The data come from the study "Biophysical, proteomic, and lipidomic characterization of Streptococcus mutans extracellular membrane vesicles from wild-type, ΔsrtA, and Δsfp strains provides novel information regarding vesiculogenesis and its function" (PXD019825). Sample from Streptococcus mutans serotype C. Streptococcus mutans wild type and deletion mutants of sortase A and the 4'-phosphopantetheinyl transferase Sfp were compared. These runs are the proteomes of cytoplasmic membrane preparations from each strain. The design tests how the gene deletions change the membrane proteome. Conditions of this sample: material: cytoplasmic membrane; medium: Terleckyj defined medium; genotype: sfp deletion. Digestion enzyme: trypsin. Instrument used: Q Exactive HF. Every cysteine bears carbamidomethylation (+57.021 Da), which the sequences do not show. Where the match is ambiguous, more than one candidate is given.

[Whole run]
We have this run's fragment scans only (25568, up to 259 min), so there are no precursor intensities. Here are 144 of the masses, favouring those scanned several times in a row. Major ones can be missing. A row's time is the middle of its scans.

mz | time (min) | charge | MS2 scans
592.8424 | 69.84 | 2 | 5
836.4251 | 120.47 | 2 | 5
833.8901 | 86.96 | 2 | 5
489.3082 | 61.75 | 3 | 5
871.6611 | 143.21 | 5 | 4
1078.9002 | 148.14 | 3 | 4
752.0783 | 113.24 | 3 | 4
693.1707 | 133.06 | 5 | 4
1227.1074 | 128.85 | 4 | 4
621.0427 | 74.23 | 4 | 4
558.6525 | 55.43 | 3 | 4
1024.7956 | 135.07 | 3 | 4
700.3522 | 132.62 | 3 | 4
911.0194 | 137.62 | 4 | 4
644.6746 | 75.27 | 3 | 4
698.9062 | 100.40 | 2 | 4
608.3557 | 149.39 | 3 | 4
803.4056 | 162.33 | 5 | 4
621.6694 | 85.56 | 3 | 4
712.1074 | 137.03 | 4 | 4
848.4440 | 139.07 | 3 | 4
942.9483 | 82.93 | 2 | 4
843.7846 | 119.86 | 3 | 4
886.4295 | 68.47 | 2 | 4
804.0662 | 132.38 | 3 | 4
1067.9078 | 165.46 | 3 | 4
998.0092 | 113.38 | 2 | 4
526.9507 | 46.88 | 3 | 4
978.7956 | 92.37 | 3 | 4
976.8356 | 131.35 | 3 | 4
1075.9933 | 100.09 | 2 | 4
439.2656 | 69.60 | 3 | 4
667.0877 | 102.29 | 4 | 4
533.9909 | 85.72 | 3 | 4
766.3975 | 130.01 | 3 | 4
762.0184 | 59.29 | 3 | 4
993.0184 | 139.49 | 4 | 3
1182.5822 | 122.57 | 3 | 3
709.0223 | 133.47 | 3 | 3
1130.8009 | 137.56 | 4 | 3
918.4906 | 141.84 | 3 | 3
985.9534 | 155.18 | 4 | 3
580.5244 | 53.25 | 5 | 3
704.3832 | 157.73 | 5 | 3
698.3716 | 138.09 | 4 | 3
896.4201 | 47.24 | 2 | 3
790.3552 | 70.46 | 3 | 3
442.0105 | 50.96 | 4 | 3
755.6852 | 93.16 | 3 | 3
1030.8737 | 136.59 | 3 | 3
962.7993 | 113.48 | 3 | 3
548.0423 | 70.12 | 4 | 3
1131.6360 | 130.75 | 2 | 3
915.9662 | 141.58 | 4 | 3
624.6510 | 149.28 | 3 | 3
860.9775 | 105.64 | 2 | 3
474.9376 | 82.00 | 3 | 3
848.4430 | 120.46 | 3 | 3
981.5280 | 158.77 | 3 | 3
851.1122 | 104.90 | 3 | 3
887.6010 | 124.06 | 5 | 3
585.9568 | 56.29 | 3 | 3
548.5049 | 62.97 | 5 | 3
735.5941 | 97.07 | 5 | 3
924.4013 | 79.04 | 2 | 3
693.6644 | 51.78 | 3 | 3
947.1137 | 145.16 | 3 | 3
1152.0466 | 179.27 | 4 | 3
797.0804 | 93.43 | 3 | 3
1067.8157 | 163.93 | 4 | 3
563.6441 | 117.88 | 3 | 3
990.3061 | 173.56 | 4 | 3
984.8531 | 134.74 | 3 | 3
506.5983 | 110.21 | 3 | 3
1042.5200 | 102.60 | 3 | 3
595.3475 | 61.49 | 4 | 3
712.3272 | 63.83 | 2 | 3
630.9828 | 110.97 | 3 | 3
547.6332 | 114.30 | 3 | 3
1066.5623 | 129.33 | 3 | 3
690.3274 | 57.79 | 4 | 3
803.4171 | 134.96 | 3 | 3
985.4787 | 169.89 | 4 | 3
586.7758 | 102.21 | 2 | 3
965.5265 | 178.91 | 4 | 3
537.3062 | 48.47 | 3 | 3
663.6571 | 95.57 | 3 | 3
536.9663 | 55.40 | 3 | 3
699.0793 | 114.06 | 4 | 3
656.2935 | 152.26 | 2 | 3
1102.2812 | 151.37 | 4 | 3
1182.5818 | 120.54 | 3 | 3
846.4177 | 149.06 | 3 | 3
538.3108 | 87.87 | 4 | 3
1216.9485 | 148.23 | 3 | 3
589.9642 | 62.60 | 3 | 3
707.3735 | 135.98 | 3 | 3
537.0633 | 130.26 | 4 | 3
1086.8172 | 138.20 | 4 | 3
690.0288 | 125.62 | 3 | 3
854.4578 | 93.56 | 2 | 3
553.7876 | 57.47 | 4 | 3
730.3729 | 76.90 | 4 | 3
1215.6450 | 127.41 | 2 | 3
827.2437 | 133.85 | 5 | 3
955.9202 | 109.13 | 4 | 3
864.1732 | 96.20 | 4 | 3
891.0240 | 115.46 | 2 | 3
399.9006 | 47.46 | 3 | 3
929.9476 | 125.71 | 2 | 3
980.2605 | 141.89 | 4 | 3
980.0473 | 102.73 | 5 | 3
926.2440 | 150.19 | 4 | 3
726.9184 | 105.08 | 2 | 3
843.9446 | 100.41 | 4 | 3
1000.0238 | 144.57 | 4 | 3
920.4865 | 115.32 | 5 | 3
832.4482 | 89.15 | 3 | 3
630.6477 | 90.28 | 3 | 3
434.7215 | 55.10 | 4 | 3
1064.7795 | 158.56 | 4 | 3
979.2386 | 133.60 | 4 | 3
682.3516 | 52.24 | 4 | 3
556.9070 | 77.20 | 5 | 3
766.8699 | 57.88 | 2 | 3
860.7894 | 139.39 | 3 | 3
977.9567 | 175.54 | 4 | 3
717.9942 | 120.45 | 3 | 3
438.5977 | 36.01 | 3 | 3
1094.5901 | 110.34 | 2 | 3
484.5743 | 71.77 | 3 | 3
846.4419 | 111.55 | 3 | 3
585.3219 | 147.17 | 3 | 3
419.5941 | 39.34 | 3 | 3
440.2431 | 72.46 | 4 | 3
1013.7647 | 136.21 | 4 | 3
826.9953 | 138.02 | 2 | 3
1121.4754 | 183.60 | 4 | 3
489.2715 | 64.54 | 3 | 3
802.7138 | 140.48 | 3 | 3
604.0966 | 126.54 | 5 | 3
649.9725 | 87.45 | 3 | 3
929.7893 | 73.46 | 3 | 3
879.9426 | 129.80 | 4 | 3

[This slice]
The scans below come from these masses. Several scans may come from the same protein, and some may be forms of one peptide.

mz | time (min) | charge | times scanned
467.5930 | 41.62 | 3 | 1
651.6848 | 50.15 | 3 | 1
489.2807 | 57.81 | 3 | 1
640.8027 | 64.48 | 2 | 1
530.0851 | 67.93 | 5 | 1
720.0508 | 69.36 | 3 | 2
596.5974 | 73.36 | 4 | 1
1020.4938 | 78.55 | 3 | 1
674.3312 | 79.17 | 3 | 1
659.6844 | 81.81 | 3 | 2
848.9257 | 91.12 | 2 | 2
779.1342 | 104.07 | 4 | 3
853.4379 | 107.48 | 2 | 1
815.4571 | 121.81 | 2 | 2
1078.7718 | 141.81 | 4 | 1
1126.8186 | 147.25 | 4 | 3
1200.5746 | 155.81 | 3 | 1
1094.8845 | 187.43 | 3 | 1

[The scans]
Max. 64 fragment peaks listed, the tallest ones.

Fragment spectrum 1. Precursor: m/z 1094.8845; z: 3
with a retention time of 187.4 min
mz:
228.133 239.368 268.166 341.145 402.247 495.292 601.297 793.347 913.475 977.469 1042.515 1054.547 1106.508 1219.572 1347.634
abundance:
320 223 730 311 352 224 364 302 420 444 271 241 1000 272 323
Assignment: NLPGIPQDFLSVFFTTSAQLEALM[Oxidation]DELNR, 0.90
Fragment matches: 228.133 = b2, 268.166 = internal LPG, 341.145 = internal PQD, 402.247 = y3, 495.292 = b5, 601.297 = y10-H2O^2+, 793.347 = y6, 913.475 = y8-CH4SO, 977.469 = y8, 1042.515 = y18-NH3^2+, 1106.508 = y9, 1347.634 = y11

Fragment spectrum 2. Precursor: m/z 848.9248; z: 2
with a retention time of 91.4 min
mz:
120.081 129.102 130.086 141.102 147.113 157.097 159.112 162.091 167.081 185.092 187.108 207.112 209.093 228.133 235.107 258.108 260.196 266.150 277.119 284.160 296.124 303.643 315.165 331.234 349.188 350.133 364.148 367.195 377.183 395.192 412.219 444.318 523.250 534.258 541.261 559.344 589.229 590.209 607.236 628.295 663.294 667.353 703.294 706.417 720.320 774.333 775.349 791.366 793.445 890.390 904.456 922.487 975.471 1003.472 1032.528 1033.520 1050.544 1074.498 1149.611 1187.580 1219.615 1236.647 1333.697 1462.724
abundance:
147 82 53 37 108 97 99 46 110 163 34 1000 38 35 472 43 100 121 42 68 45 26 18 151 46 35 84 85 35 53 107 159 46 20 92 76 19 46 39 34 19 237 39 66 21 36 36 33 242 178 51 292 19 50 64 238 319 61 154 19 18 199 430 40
Assignment: SFEPSVQESFDIALK, 0.99
Fragment matches: 120.081 = imm. F, 129.102 = y1-H2O, 130.086 = y1-NH3, 147.113 = y1, 157.097 = internal PS-CO, 159.112 = internal SV-CO, 167.081 = internal PS-H2O, 185.092 = internal PS, 187.108 = internal SV, 207.112 = a2, 228.133 = internal VQ, 235.107 = b2, 258.108 = internal QE, 260.196 = y2, 266.150 = internal PSV-H2O, 277.119 = internal FE, 284.160 = internal PSV, 315.165 = internal SVQ, 331.234 = y3, 350.133 = internal SFD, 364.148 = b3, 412.219 = internal PSVQ, 444.318 = y4, 541.261 = internal PSVQE, 559.344 = y5, 628.295 = internal PSVQES, 667.353 = y12^2+, 706.417 = y6, 793.445 = y7, 922.487 = y8, 1032.528 = y9-H2O, 1033.520 = y9-NH3, 1050.544 = y9, 1149.611 = y10, 1219.615 = y11-NH3, 1236.647 = y11, 1333.697 = y12

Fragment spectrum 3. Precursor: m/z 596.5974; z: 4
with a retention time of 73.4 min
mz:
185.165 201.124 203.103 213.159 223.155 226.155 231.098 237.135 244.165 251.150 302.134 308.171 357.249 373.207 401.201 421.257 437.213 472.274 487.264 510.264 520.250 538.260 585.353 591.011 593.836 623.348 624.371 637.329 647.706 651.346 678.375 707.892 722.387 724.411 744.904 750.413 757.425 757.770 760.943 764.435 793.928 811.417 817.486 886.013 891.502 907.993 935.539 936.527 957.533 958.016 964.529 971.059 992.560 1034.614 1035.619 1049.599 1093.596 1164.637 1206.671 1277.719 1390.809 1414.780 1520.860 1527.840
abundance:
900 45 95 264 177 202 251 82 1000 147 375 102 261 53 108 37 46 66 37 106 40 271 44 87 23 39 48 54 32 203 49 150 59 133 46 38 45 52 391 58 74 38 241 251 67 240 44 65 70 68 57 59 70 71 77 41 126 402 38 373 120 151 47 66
Assignment: IVTEAVHIATTGRPGPVVIDLPK, 0.99
Fragment matches: 185.165 = a2, 201.124 = internal VT, 203.103 = internal TT, 213.159 = b2, 223.155 = internal HI-CO, 226.155 = y2-H2O, 231.098 = internal TE, 237.135 = internal VH, 244.165 = y2, 251.150 = internal HI, 302.134 = internal TEA, 308.171 = internal AVH, 357.249 = y3, 401.201 = internal VTEA, 421.257 = internal AVHI, 437.213 = internal EAVH, 472.274 = y4, 585.353 = y5, 591.011 = y17^3+, 624.371 = y12^2+, 647.706 = y19^3+, 724.411 = y21^3+, 750.413 = b7, 757.425 = y22^3+, 760.943 = y15^2+, 817.486 = y16^2+, 886.013 = y17^2+, 891.502 = b18-NH3^2+, 935.539 = y18^2+, 971.059 = y19^2+, 1034.614 = y10, 1035.619 = y10 iso1, 1520.860 = y15

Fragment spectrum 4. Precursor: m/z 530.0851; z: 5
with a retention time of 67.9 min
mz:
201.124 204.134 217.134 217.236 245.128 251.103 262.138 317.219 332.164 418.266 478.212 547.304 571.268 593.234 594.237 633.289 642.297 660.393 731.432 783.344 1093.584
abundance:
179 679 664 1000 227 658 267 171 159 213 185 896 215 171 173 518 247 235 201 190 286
Assignment: APFSYKFDQEVIKPQHAIETIGK, 0.90
Fragment matches: 201.124 = y4-NH3^2+, 204.134 = y2, 317.219 = y3, 418.266 = y4, 547.304 = y5, 660.393 = y6, 731.432 = y7, 1093.584 = y10

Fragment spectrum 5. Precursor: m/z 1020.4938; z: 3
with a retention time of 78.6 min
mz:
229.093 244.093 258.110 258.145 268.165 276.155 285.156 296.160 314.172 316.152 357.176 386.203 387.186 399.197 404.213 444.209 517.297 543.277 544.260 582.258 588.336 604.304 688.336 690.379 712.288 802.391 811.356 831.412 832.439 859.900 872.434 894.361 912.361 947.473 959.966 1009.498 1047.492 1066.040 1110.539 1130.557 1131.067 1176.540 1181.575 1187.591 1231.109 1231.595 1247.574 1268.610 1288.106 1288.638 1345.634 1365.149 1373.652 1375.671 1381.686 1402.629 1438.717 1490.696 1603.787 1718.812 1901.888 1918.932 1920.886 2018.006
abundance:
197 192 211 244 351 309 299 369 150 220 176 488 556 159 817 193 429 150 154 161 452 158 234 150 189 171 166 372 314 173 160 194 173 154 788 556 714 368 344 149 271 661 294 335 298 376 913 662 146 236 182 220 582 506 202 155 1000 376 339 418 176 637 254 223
Assignment: EAIGNNSNELVSLDLDKAESENEAIQEK, 0.99
Fragment matches: 229.093 = internal NN, 244.093 = internal NE, 258.110 = internal QE, 258.145 = y2-H2O, 276.155 = y2, 285.156 = internal IGN, 296.160 = b3-H2O, 314.172 = b3, 316.152 = internal SLD, 357.176 = internal NEL, 386.203 = y3-H2O, 387.186 = y3-NH3, 399.197 = internal IGNN, 404.213 = y3, 444.209 = internal SNEL, 517.297 = y4, 582.258 = b6-NH3, 588.336 = y5, 688.336 = y12^2+, 802.391 = y14^2+, 831.412 = y7, 859.900 = y15^2+, 912.361 = b9-NH3, 959.966 = y17^2+, 1009.498 = y18^2+, 1047.492 = y9, 1066.040 = y19^2+, 1130.557 = y20^2+, 1131.067 = y20^2+ iso1, 1176.540 = y10, 1187.591 = y21^2+, 1231.109 = y22^2+, 1247.574 = y11, 1288.106 = y23^2+, 1365.149 = y25-NH3^2+, 1373.652 = y25^2+, 1375.671 = y12, 1490.696 = y13, 1603.787 = y14, 1718.812 = y15, 1901.888 = y17-NH3, 1918.932 = y17, 2018.006 = y18

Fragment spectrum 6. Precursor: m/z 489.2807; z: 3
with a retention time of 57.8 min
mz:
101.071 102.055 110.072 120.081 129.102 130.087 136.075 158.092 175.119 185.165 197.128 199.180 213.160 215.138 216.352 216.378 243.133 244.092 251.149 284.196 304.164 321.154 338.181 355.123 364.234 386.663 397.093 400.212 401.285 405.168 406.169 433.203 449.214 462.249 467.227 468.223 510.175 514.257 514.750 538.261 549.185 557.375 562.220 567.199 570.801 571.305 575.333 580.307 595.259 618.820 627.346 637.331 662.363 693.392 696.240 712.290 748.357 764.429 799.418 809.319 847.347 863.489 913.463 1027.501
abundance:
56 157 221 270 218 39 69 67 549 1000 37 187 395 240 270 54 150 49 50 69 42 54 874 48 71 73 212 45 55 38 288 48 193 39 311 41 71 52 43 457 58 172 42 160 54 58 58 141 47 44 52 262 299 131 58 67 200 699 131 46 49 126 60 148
Assignment: LVLINNHSLGMVR, 0.99
Fragment matches: 110.072 = imm. H, 158.092 = y1-NH3, 175.119 = y1, 185.165 = a2, 213.160 = b2, 338.181 = internal HSL, 400.212 = y7^2+, 462.249 = y4, 514.257 = y9^2+, 570.801 = y10^2+, 571.305 = y10^2+ iso1, 575.333 = y5, 618.820 = y11-NH3^2+, 627.346 = y11^2+, 662.363 = y6, 799.418 = y7, 913.463 = y8, 1027.501 = y9

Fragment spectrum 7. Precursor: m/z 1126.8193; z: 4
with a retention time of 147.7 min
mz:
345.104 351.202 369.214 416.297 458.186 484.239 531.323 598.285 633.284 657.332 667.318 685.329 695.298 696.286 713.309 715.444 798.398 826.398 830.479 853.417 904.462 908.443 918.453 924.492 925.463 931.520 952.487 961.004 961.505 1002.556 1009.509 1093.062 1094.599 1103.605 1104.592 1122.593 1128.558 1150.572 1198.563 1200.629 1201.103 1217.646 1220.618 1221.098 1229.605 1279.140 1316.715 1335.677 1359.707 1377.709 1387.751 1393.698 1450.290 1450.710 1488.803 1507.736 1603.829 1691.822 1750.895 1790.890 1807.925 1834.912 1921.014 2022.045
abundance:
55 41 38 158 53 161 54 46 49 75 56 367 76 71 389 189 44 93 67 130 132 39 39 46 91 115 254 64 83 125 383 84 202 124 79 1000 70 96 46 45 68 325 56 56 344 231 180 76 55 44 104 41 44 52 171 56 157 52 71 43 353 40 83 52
Assignment: LTEHGFPAVGLPGTIDNDIVGTDYTIGFDTAVNTATDALDKIR, 0.90
Fragment matches: 345.104 = internal DND, 369.214 = internal LPGT, 416.297 = y3, 458.186 = internal IDND, 484.239 = internal PGTID, 531.323 = y4, 598.285 = internal PGTIDN, 657.332 = a6, 667.318 = b6-H2O, 685.329 = b6, 715.444 = y6, 830.479 = y7, 853.417 = b8, 904.462 = y17^2+, 924.492 = a9, 931.520 = y8, 952.487 = b9, 961.004 = y18^2+, 961.505 = y18^2+ iso1, 1002.556 = y9, 1009.509 = b10, 1093.062 = y20^2+, 1094.599 = a11, 1103.605 = y10, 1104.592 = b11-H2O, 1122.593 = b11, 1150.572 = y21^2+, 1200.629 = y11-NH3, 1201.103 = y22^2+, 1217.646 = y11, 1221.098 = y23-NH3^2+, 1229.605 = y23^2+, 1279.140 = y24^2+, 1316.715 = y12, 1335.677 = y25^2+, 1359.707 = b14-H2O, 1377.709 = b14, 1387.751 = y13, 1488.803 = y14, 1507.736 = y28^2+, 1603.829 = y15, 1691.822 = y32^2+, 1750.895 = y16, 1790.890 = y17-NH3, 1807.925 = y17, 1921.014 = y18, 2022.045 = y19

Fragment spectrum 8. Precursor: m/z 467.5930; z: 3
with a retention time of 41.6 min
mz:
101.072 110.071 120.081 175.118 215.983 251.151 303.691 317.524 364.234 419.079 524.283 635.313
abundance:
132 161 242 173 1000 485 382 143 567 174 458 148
Assignment: LHLIGQSQTTFR, 0.90
Fragment matches: 101.072 = imm. Q, 110.071 = imm. H, 120.081 = imm. F, 175.118 = y1, 251.151 = b2, 364.234 = b3, 524.283 = y4, 635.313 = y5-NH3

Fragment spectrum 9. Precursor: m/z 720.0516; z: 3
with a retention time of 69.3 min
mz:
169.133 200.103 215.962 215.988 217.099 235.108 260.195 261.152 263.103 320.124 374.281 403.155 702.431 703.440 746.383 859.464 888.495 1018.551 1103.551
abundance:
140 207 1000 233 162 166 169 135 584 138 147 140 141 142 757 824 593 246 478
Assignment: KQNLFDLPVNDEIEEVKK, 0.60
Fragment matches: 374.281 = y3, 746.383 = b6, 859.464 = b7, 1103.551 = y9

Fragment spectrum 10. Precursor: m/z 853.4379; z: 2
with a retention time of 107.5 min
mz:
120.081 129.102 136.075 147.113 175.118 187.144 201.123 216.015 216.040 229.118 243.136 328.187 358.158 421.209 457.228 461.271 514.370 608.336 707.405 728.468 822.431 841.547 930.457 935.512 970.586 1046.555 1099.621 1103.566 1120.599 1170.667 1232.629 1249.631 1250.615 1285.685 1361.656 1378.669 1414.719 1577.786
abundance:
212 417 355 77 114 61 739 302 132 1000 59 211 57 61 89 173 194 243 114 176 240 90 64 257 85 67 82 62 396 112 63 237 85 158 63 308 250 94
Assignment: DLVEEGQLDVFNSLK, 0.99
Fragment matches: 120.081 = imm. F, 129.102 = y1-H2O, 147.113 = y1, 201.123 = a2, 229.118 = b2, 328.187 = b3, 358.158 = internal VEE, 457.228 = b4, 461.271 = y4, 608.336 = y5, 707.405 = y6, 822.431 = y7, 935.512 = y8, 1046.555 = y9-NH3, 1103.566 = y10-NH3, 1120.599 = y10, 1232.629 = y11-NH3, 1249.631 = y11, 1361.656 = y12-NH3, 1378.669 = y12

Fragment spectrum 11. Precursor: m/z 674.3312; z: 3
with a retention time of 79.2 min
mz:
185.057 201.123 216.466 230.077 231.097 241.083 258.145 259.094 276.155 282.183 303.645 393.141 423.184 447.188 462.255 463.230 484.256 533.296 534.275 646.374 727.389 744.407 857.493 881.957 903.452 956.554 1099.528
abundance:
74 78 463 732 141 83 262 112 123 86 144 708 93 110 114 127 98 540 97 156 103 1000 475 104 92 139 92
Assignment: EELNVRDFNEEIASVEK, 0.90
Fragment matches: 231.097 = a2, 241.083 = b2-H2O, 258.145 = y2-H2O, 259.094 = b2, 276.155 = y2, 462.255 = y4, 533.296 = y5, 646.374 = y6, 881.957 = y15^2+, 1099.528 = b9-H2O
Another precursor seems to contribute: DNYVIPLAMANK, 2+, precursor 674.85. Ions: 230.077 = b2, 393.141 = b3, 534.275 = y5, 744.407 = y7, 857.493 = y8

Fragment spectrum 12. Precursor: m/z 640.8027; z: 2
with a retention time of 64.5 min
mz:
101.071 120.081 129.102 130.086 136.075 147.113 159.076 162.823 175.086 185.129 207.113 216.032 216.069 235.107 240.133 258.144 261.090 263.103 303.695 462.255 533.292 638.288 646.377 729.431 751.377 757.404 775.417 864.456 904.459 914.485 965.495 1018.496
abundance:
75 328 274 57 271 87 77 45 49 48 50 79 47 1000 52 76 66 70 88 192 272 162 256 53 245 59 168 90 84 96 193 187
Compared with scan 11, the neutral mass is about 740.38 Da lighter. Recurring here: scan 11's y4, y5 and y6.
Assignment: DFNEEIASVEK, 0.99
Fragment matches: 120.081 = imm. F, 129.102 = y1-H2O, 130.086 = y1-NH3, 147.113 = y1, 159.076 = internal AS, 185.129 = internal IA, 235.107 = a2, 258.144 = y2-H2O, 263.103 = b2, 462.255 = y4, 533.292 = y5, 646.377 = y6, 757.404 = y7-H2O, 775.417 = y7, 904.459 = y8, 1018.496 = y9

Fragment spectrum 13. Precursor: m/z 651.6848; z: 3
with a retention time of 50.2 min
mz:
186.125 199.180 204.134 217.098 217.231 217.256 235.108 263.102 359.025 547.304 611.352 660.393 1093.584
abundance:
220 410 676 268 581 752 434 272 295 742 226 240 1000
Against scan 4, this peptide measures about 693.36 Da lighter. Recurring here: scan 4's y2, y5 and y6.
Assignment: FDQEVIKPQHAIETIGK, 0.90
Fragment matches: 186.125 = y2-H2O, 204.134 = y2, 235.108 = a2, 263.102 = b2, 547.304 = y5, 611.352 = y11^2+, 660.393 = y6

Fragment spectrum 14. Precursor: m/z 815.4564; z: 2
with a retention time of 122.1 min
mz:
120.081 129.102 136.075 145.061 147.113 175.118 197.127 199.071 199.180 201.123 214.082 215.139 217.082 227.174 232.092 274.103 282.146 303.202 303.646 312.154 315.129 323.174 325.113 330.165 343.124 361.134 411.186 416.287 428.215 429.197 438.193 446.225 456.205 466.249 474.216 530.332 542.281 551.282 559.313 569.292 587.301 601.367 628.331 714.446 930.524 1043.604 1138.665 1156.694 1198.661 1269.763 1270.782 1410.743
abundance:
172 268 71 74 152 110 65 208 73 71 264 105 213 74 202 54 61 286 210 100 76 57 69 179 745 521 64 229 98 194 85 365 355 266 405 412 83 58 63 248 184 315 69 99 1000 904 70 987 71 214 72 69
Assignment: SGSEILLDTLANLGVK, 0.99
Fragment matches: 129.102 = y1-H2O, 145.061 = b2, 147.113 = y1, 197.127 = internal TL-H2O, 199.071 = internal SE-H2O, 199.180 = internal IL-CO, 214.082 = b3-H2O, 215.139 = internal TL, 217.082 = internal SE, 227.174 = internal IL, 232.092 = b3, 274.103 = internal GSE, 303.202 = y3, 312.154 = internal SEI-H2O, 330.165 = internal SEI, 343.124 = b4-H2O, 361.134 = b4, 416.287 = y4, 446.225 = a5, 456.205 = b5-H2O, 474.216 = b5, 530.332 = y5, 569.292 = b6-H2O, 587.301 = b6, 601.367 = y6, 714.446 = y7, 930.524 = y9, 1043.604 = y10, 1138.665 = y11-H2O, 1156.694 = y11, 1269.763 = y12

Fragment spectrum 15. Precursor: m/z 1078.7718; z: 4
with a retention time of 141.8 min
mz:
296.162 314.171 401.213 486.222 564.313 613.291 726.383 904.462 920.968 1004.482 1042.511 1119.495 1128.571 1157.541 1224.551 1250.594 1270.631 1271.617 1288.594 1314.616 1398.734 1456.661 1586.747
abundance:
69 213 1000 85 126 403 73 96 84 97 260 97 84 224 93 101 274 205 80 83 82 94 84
Assignment: EAIGNNSNELVSLDLDKAESENEAIQ[Deamidated]EKIDSLYDIFER, 0.30; else EAIGNNSNELVSLDLDKAESEN[Deamidated]EAIQEKIDSLYDIFER, 0.15; else EAIGN[Deamidated]NSNELVSLDLDKAESENEAIQEKIDSLYDIFER, 0.15; else EAIGNNSNELVSLDLDKAESENEAIQEKIDSLYDIFER picked at isotope +1, 0.10
Fragment matches (top candidate): 296.162 = b3-H2O, 314.171 = b3, 564.313 = y4, 920.968 = y15^2+, 1042.511 = y8, 1128.571 = y29^3+, 1157.541 = y9, 1250.594 = y21^2+, 1270.631 = y10, 1314.616 = y22^2+, 1398.734 = y11

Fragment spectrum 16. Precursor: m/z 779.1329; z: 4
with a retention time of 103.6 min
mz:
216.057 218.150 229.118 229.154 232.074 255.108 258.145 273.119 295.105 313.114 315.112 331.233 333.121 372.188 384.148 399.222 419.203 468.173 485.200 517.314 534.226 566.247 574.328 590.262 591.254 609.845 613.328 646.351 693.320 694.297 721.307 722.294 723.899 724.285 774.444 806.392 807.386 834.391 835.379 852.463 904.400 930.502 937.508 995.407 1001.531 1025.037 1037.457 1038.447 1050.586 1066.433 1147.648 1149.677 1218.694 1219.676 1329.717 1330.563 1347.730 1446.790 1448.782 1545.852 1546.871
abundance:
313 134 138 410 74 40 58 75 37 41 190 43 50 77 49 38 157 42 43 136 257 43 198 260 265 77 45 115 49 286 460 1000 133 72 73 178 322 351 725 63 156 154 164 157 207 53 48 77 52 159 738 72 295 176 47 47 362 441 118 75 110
Assignment: unidentified

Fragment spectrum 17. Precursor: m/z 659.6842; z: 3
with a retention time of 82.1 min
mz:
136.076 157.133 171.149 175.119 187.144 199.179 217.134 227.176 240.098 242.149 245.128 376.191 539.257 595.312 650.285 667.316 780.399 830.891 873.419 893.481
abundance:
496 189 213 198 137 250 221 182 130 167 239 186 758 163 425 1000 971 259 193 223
Assignment: VVQNATLTEQLLQYSNR, 0.90
Fragment matches: 136.076 = imm. Y, 171.149 = a2, 175.119 = y1, 199.179 = internal LL-CO, 227.176 = internal LL, 242.149 = internal QL, 376.191 = y3, 539.257 = y4, 650.285 = y5-NH3, 667.316 = y5, 780.399 = y6, 893.481 = y7

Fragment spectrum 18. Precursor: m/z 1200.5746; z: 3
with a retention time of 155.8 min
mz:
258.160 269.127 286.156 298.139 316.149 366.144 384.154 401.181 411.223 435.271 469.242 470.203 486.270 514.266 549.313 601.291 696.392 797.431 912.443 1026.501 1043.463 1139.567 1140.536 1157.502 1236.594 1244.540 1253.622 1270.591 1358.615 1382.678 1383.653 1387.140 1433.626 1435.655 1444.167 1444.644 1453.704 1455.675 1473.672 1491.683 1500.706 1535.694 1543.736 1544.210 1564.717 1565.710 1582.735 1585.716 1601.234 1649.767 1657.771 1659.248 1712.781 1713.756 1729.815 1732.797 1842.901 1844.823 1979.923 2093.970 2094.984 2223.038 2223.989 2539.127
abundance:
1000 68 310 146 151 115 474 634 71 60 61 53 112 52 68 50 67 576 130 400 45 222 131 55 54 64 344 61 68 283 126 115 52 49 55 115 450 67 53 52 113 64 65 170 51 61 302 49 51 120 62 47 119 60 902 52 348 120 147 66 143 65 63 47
Assignment: WVDLSLNSFSDIENHIFEAENLNDTFNFIR, 0.99
Fragment matches: 258.160 = a2, 286.156 = b2, 298.139 = internal DLS-H2O, 316.149 = internal DLS, 401.181 = b3, 435.271 = y3, 486.270 = a4, 514.266 = b4, 549.313 = y4, 601.291 = b5, 696.392 = y5, 797.431 = y6, 912.443 = y7, 1026.501 = y8, 1139.567 = y9, 1236.594 = y10-NH3, 1253.622 = y10, 1382.678 = y11, 1444.167 = b25-NH3^2+, 1453.704 = y12, 1491.683 = y25-NH3^2+, 1543.736 = y26^2+, 1564.717 = y13-H2O, 1565.710 = y13-NH3, 1582.735 = y13, 1657.771 = y28^2+, 1712.781 = y14-NH3, 1729.815 = y14, 1842.901 = y15, 1979.923 = y16, 2093.970 = y17, 2094.984 = y17 iso1, 2223.038 = y18

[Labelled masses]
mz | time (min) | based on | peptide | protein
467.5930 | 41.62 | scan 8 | LHLIGQSQTTFR | ezrA
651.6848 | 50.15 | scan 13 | FDQEVIKPQHAIETIGK | Acetolactate synthase (A0AAX1K113)
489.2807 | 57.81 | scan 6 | LVLINNHSLGMVR | Acetolactate synthase (A0AAX1K113)
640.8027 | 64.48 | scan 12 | DFNEEIASVEK | ezrA
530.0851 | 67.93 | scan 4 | APFSYKFDQEVIKPQHAIETIGK | Acetolactate synthase (A0AAX1K113)
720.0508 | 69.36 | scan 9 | KQNLFDLPVNDEIEEVKK (uncertain) | ezrA, if the peptide is right
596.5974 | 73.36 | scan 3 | IVTEAVHIATTGRPGPVVIDLPK | Acetolactate synthase (A0AAX1K113)
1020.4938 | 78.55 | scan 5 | EAIGNNSNELVSLDLDKAESENEAIQEK | ezrA
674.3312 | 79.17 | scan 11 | EELNVRDFNEEIASVEK | ezrA
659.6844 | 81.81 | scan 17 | VVQNATLTEQLLQYSNR | ezrA
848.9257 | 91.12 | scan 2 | SFEPSVQESFDIALK | ezrA
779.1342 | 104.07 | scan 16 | not assigned | -
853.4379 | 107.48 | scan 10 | DLVEEGQLDVFNSLK | ezrA
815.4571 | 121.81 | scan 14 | SGSEILLDTLANLGVK | Acetolactate synthase (A0AAX1K113)
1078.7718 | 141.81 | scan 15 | EAIGNNSNELVSLDLDKAESENEAIQ[Deamidated]EKIDSLYDIFER (only a guess) | ezrA, if the peptide is right
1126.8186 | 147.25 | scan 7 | LTEHGFPAVGLPGTIDNDIVGTDYTIGFDTAVNTATDALDKIR | -
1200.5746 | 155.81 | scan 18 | WVDLSLNSFSDIENHIFEAENLNDTFNFIR | ezrA
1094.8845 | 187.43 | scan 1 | NLPGIPQDFLSVFFTTSAQLEALM[Oxidation]DELNR | ezrA

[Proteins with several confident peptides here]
- Scans 1, 2, 5, 8, 10, 11, 12, 17 and 18: 9 peptides of Septation ring formation regulator EzrA (ezrA, Q8DTQ3). These scans cover residues 59-70, 76-105, 266-293, 349-365, 396-410, 441-469, 498-514 and 517-531 of its 574 residues. Scans 9 and 15 may belong here too.
- Scans 3, 4, 6, 13 and 14: 5 peptides of Acetolactate synthase (IGS65_006660, A0AAX1K113). These scans cover residues 11-26, 147-169, 359-381 and 468-480 of its 567 residues.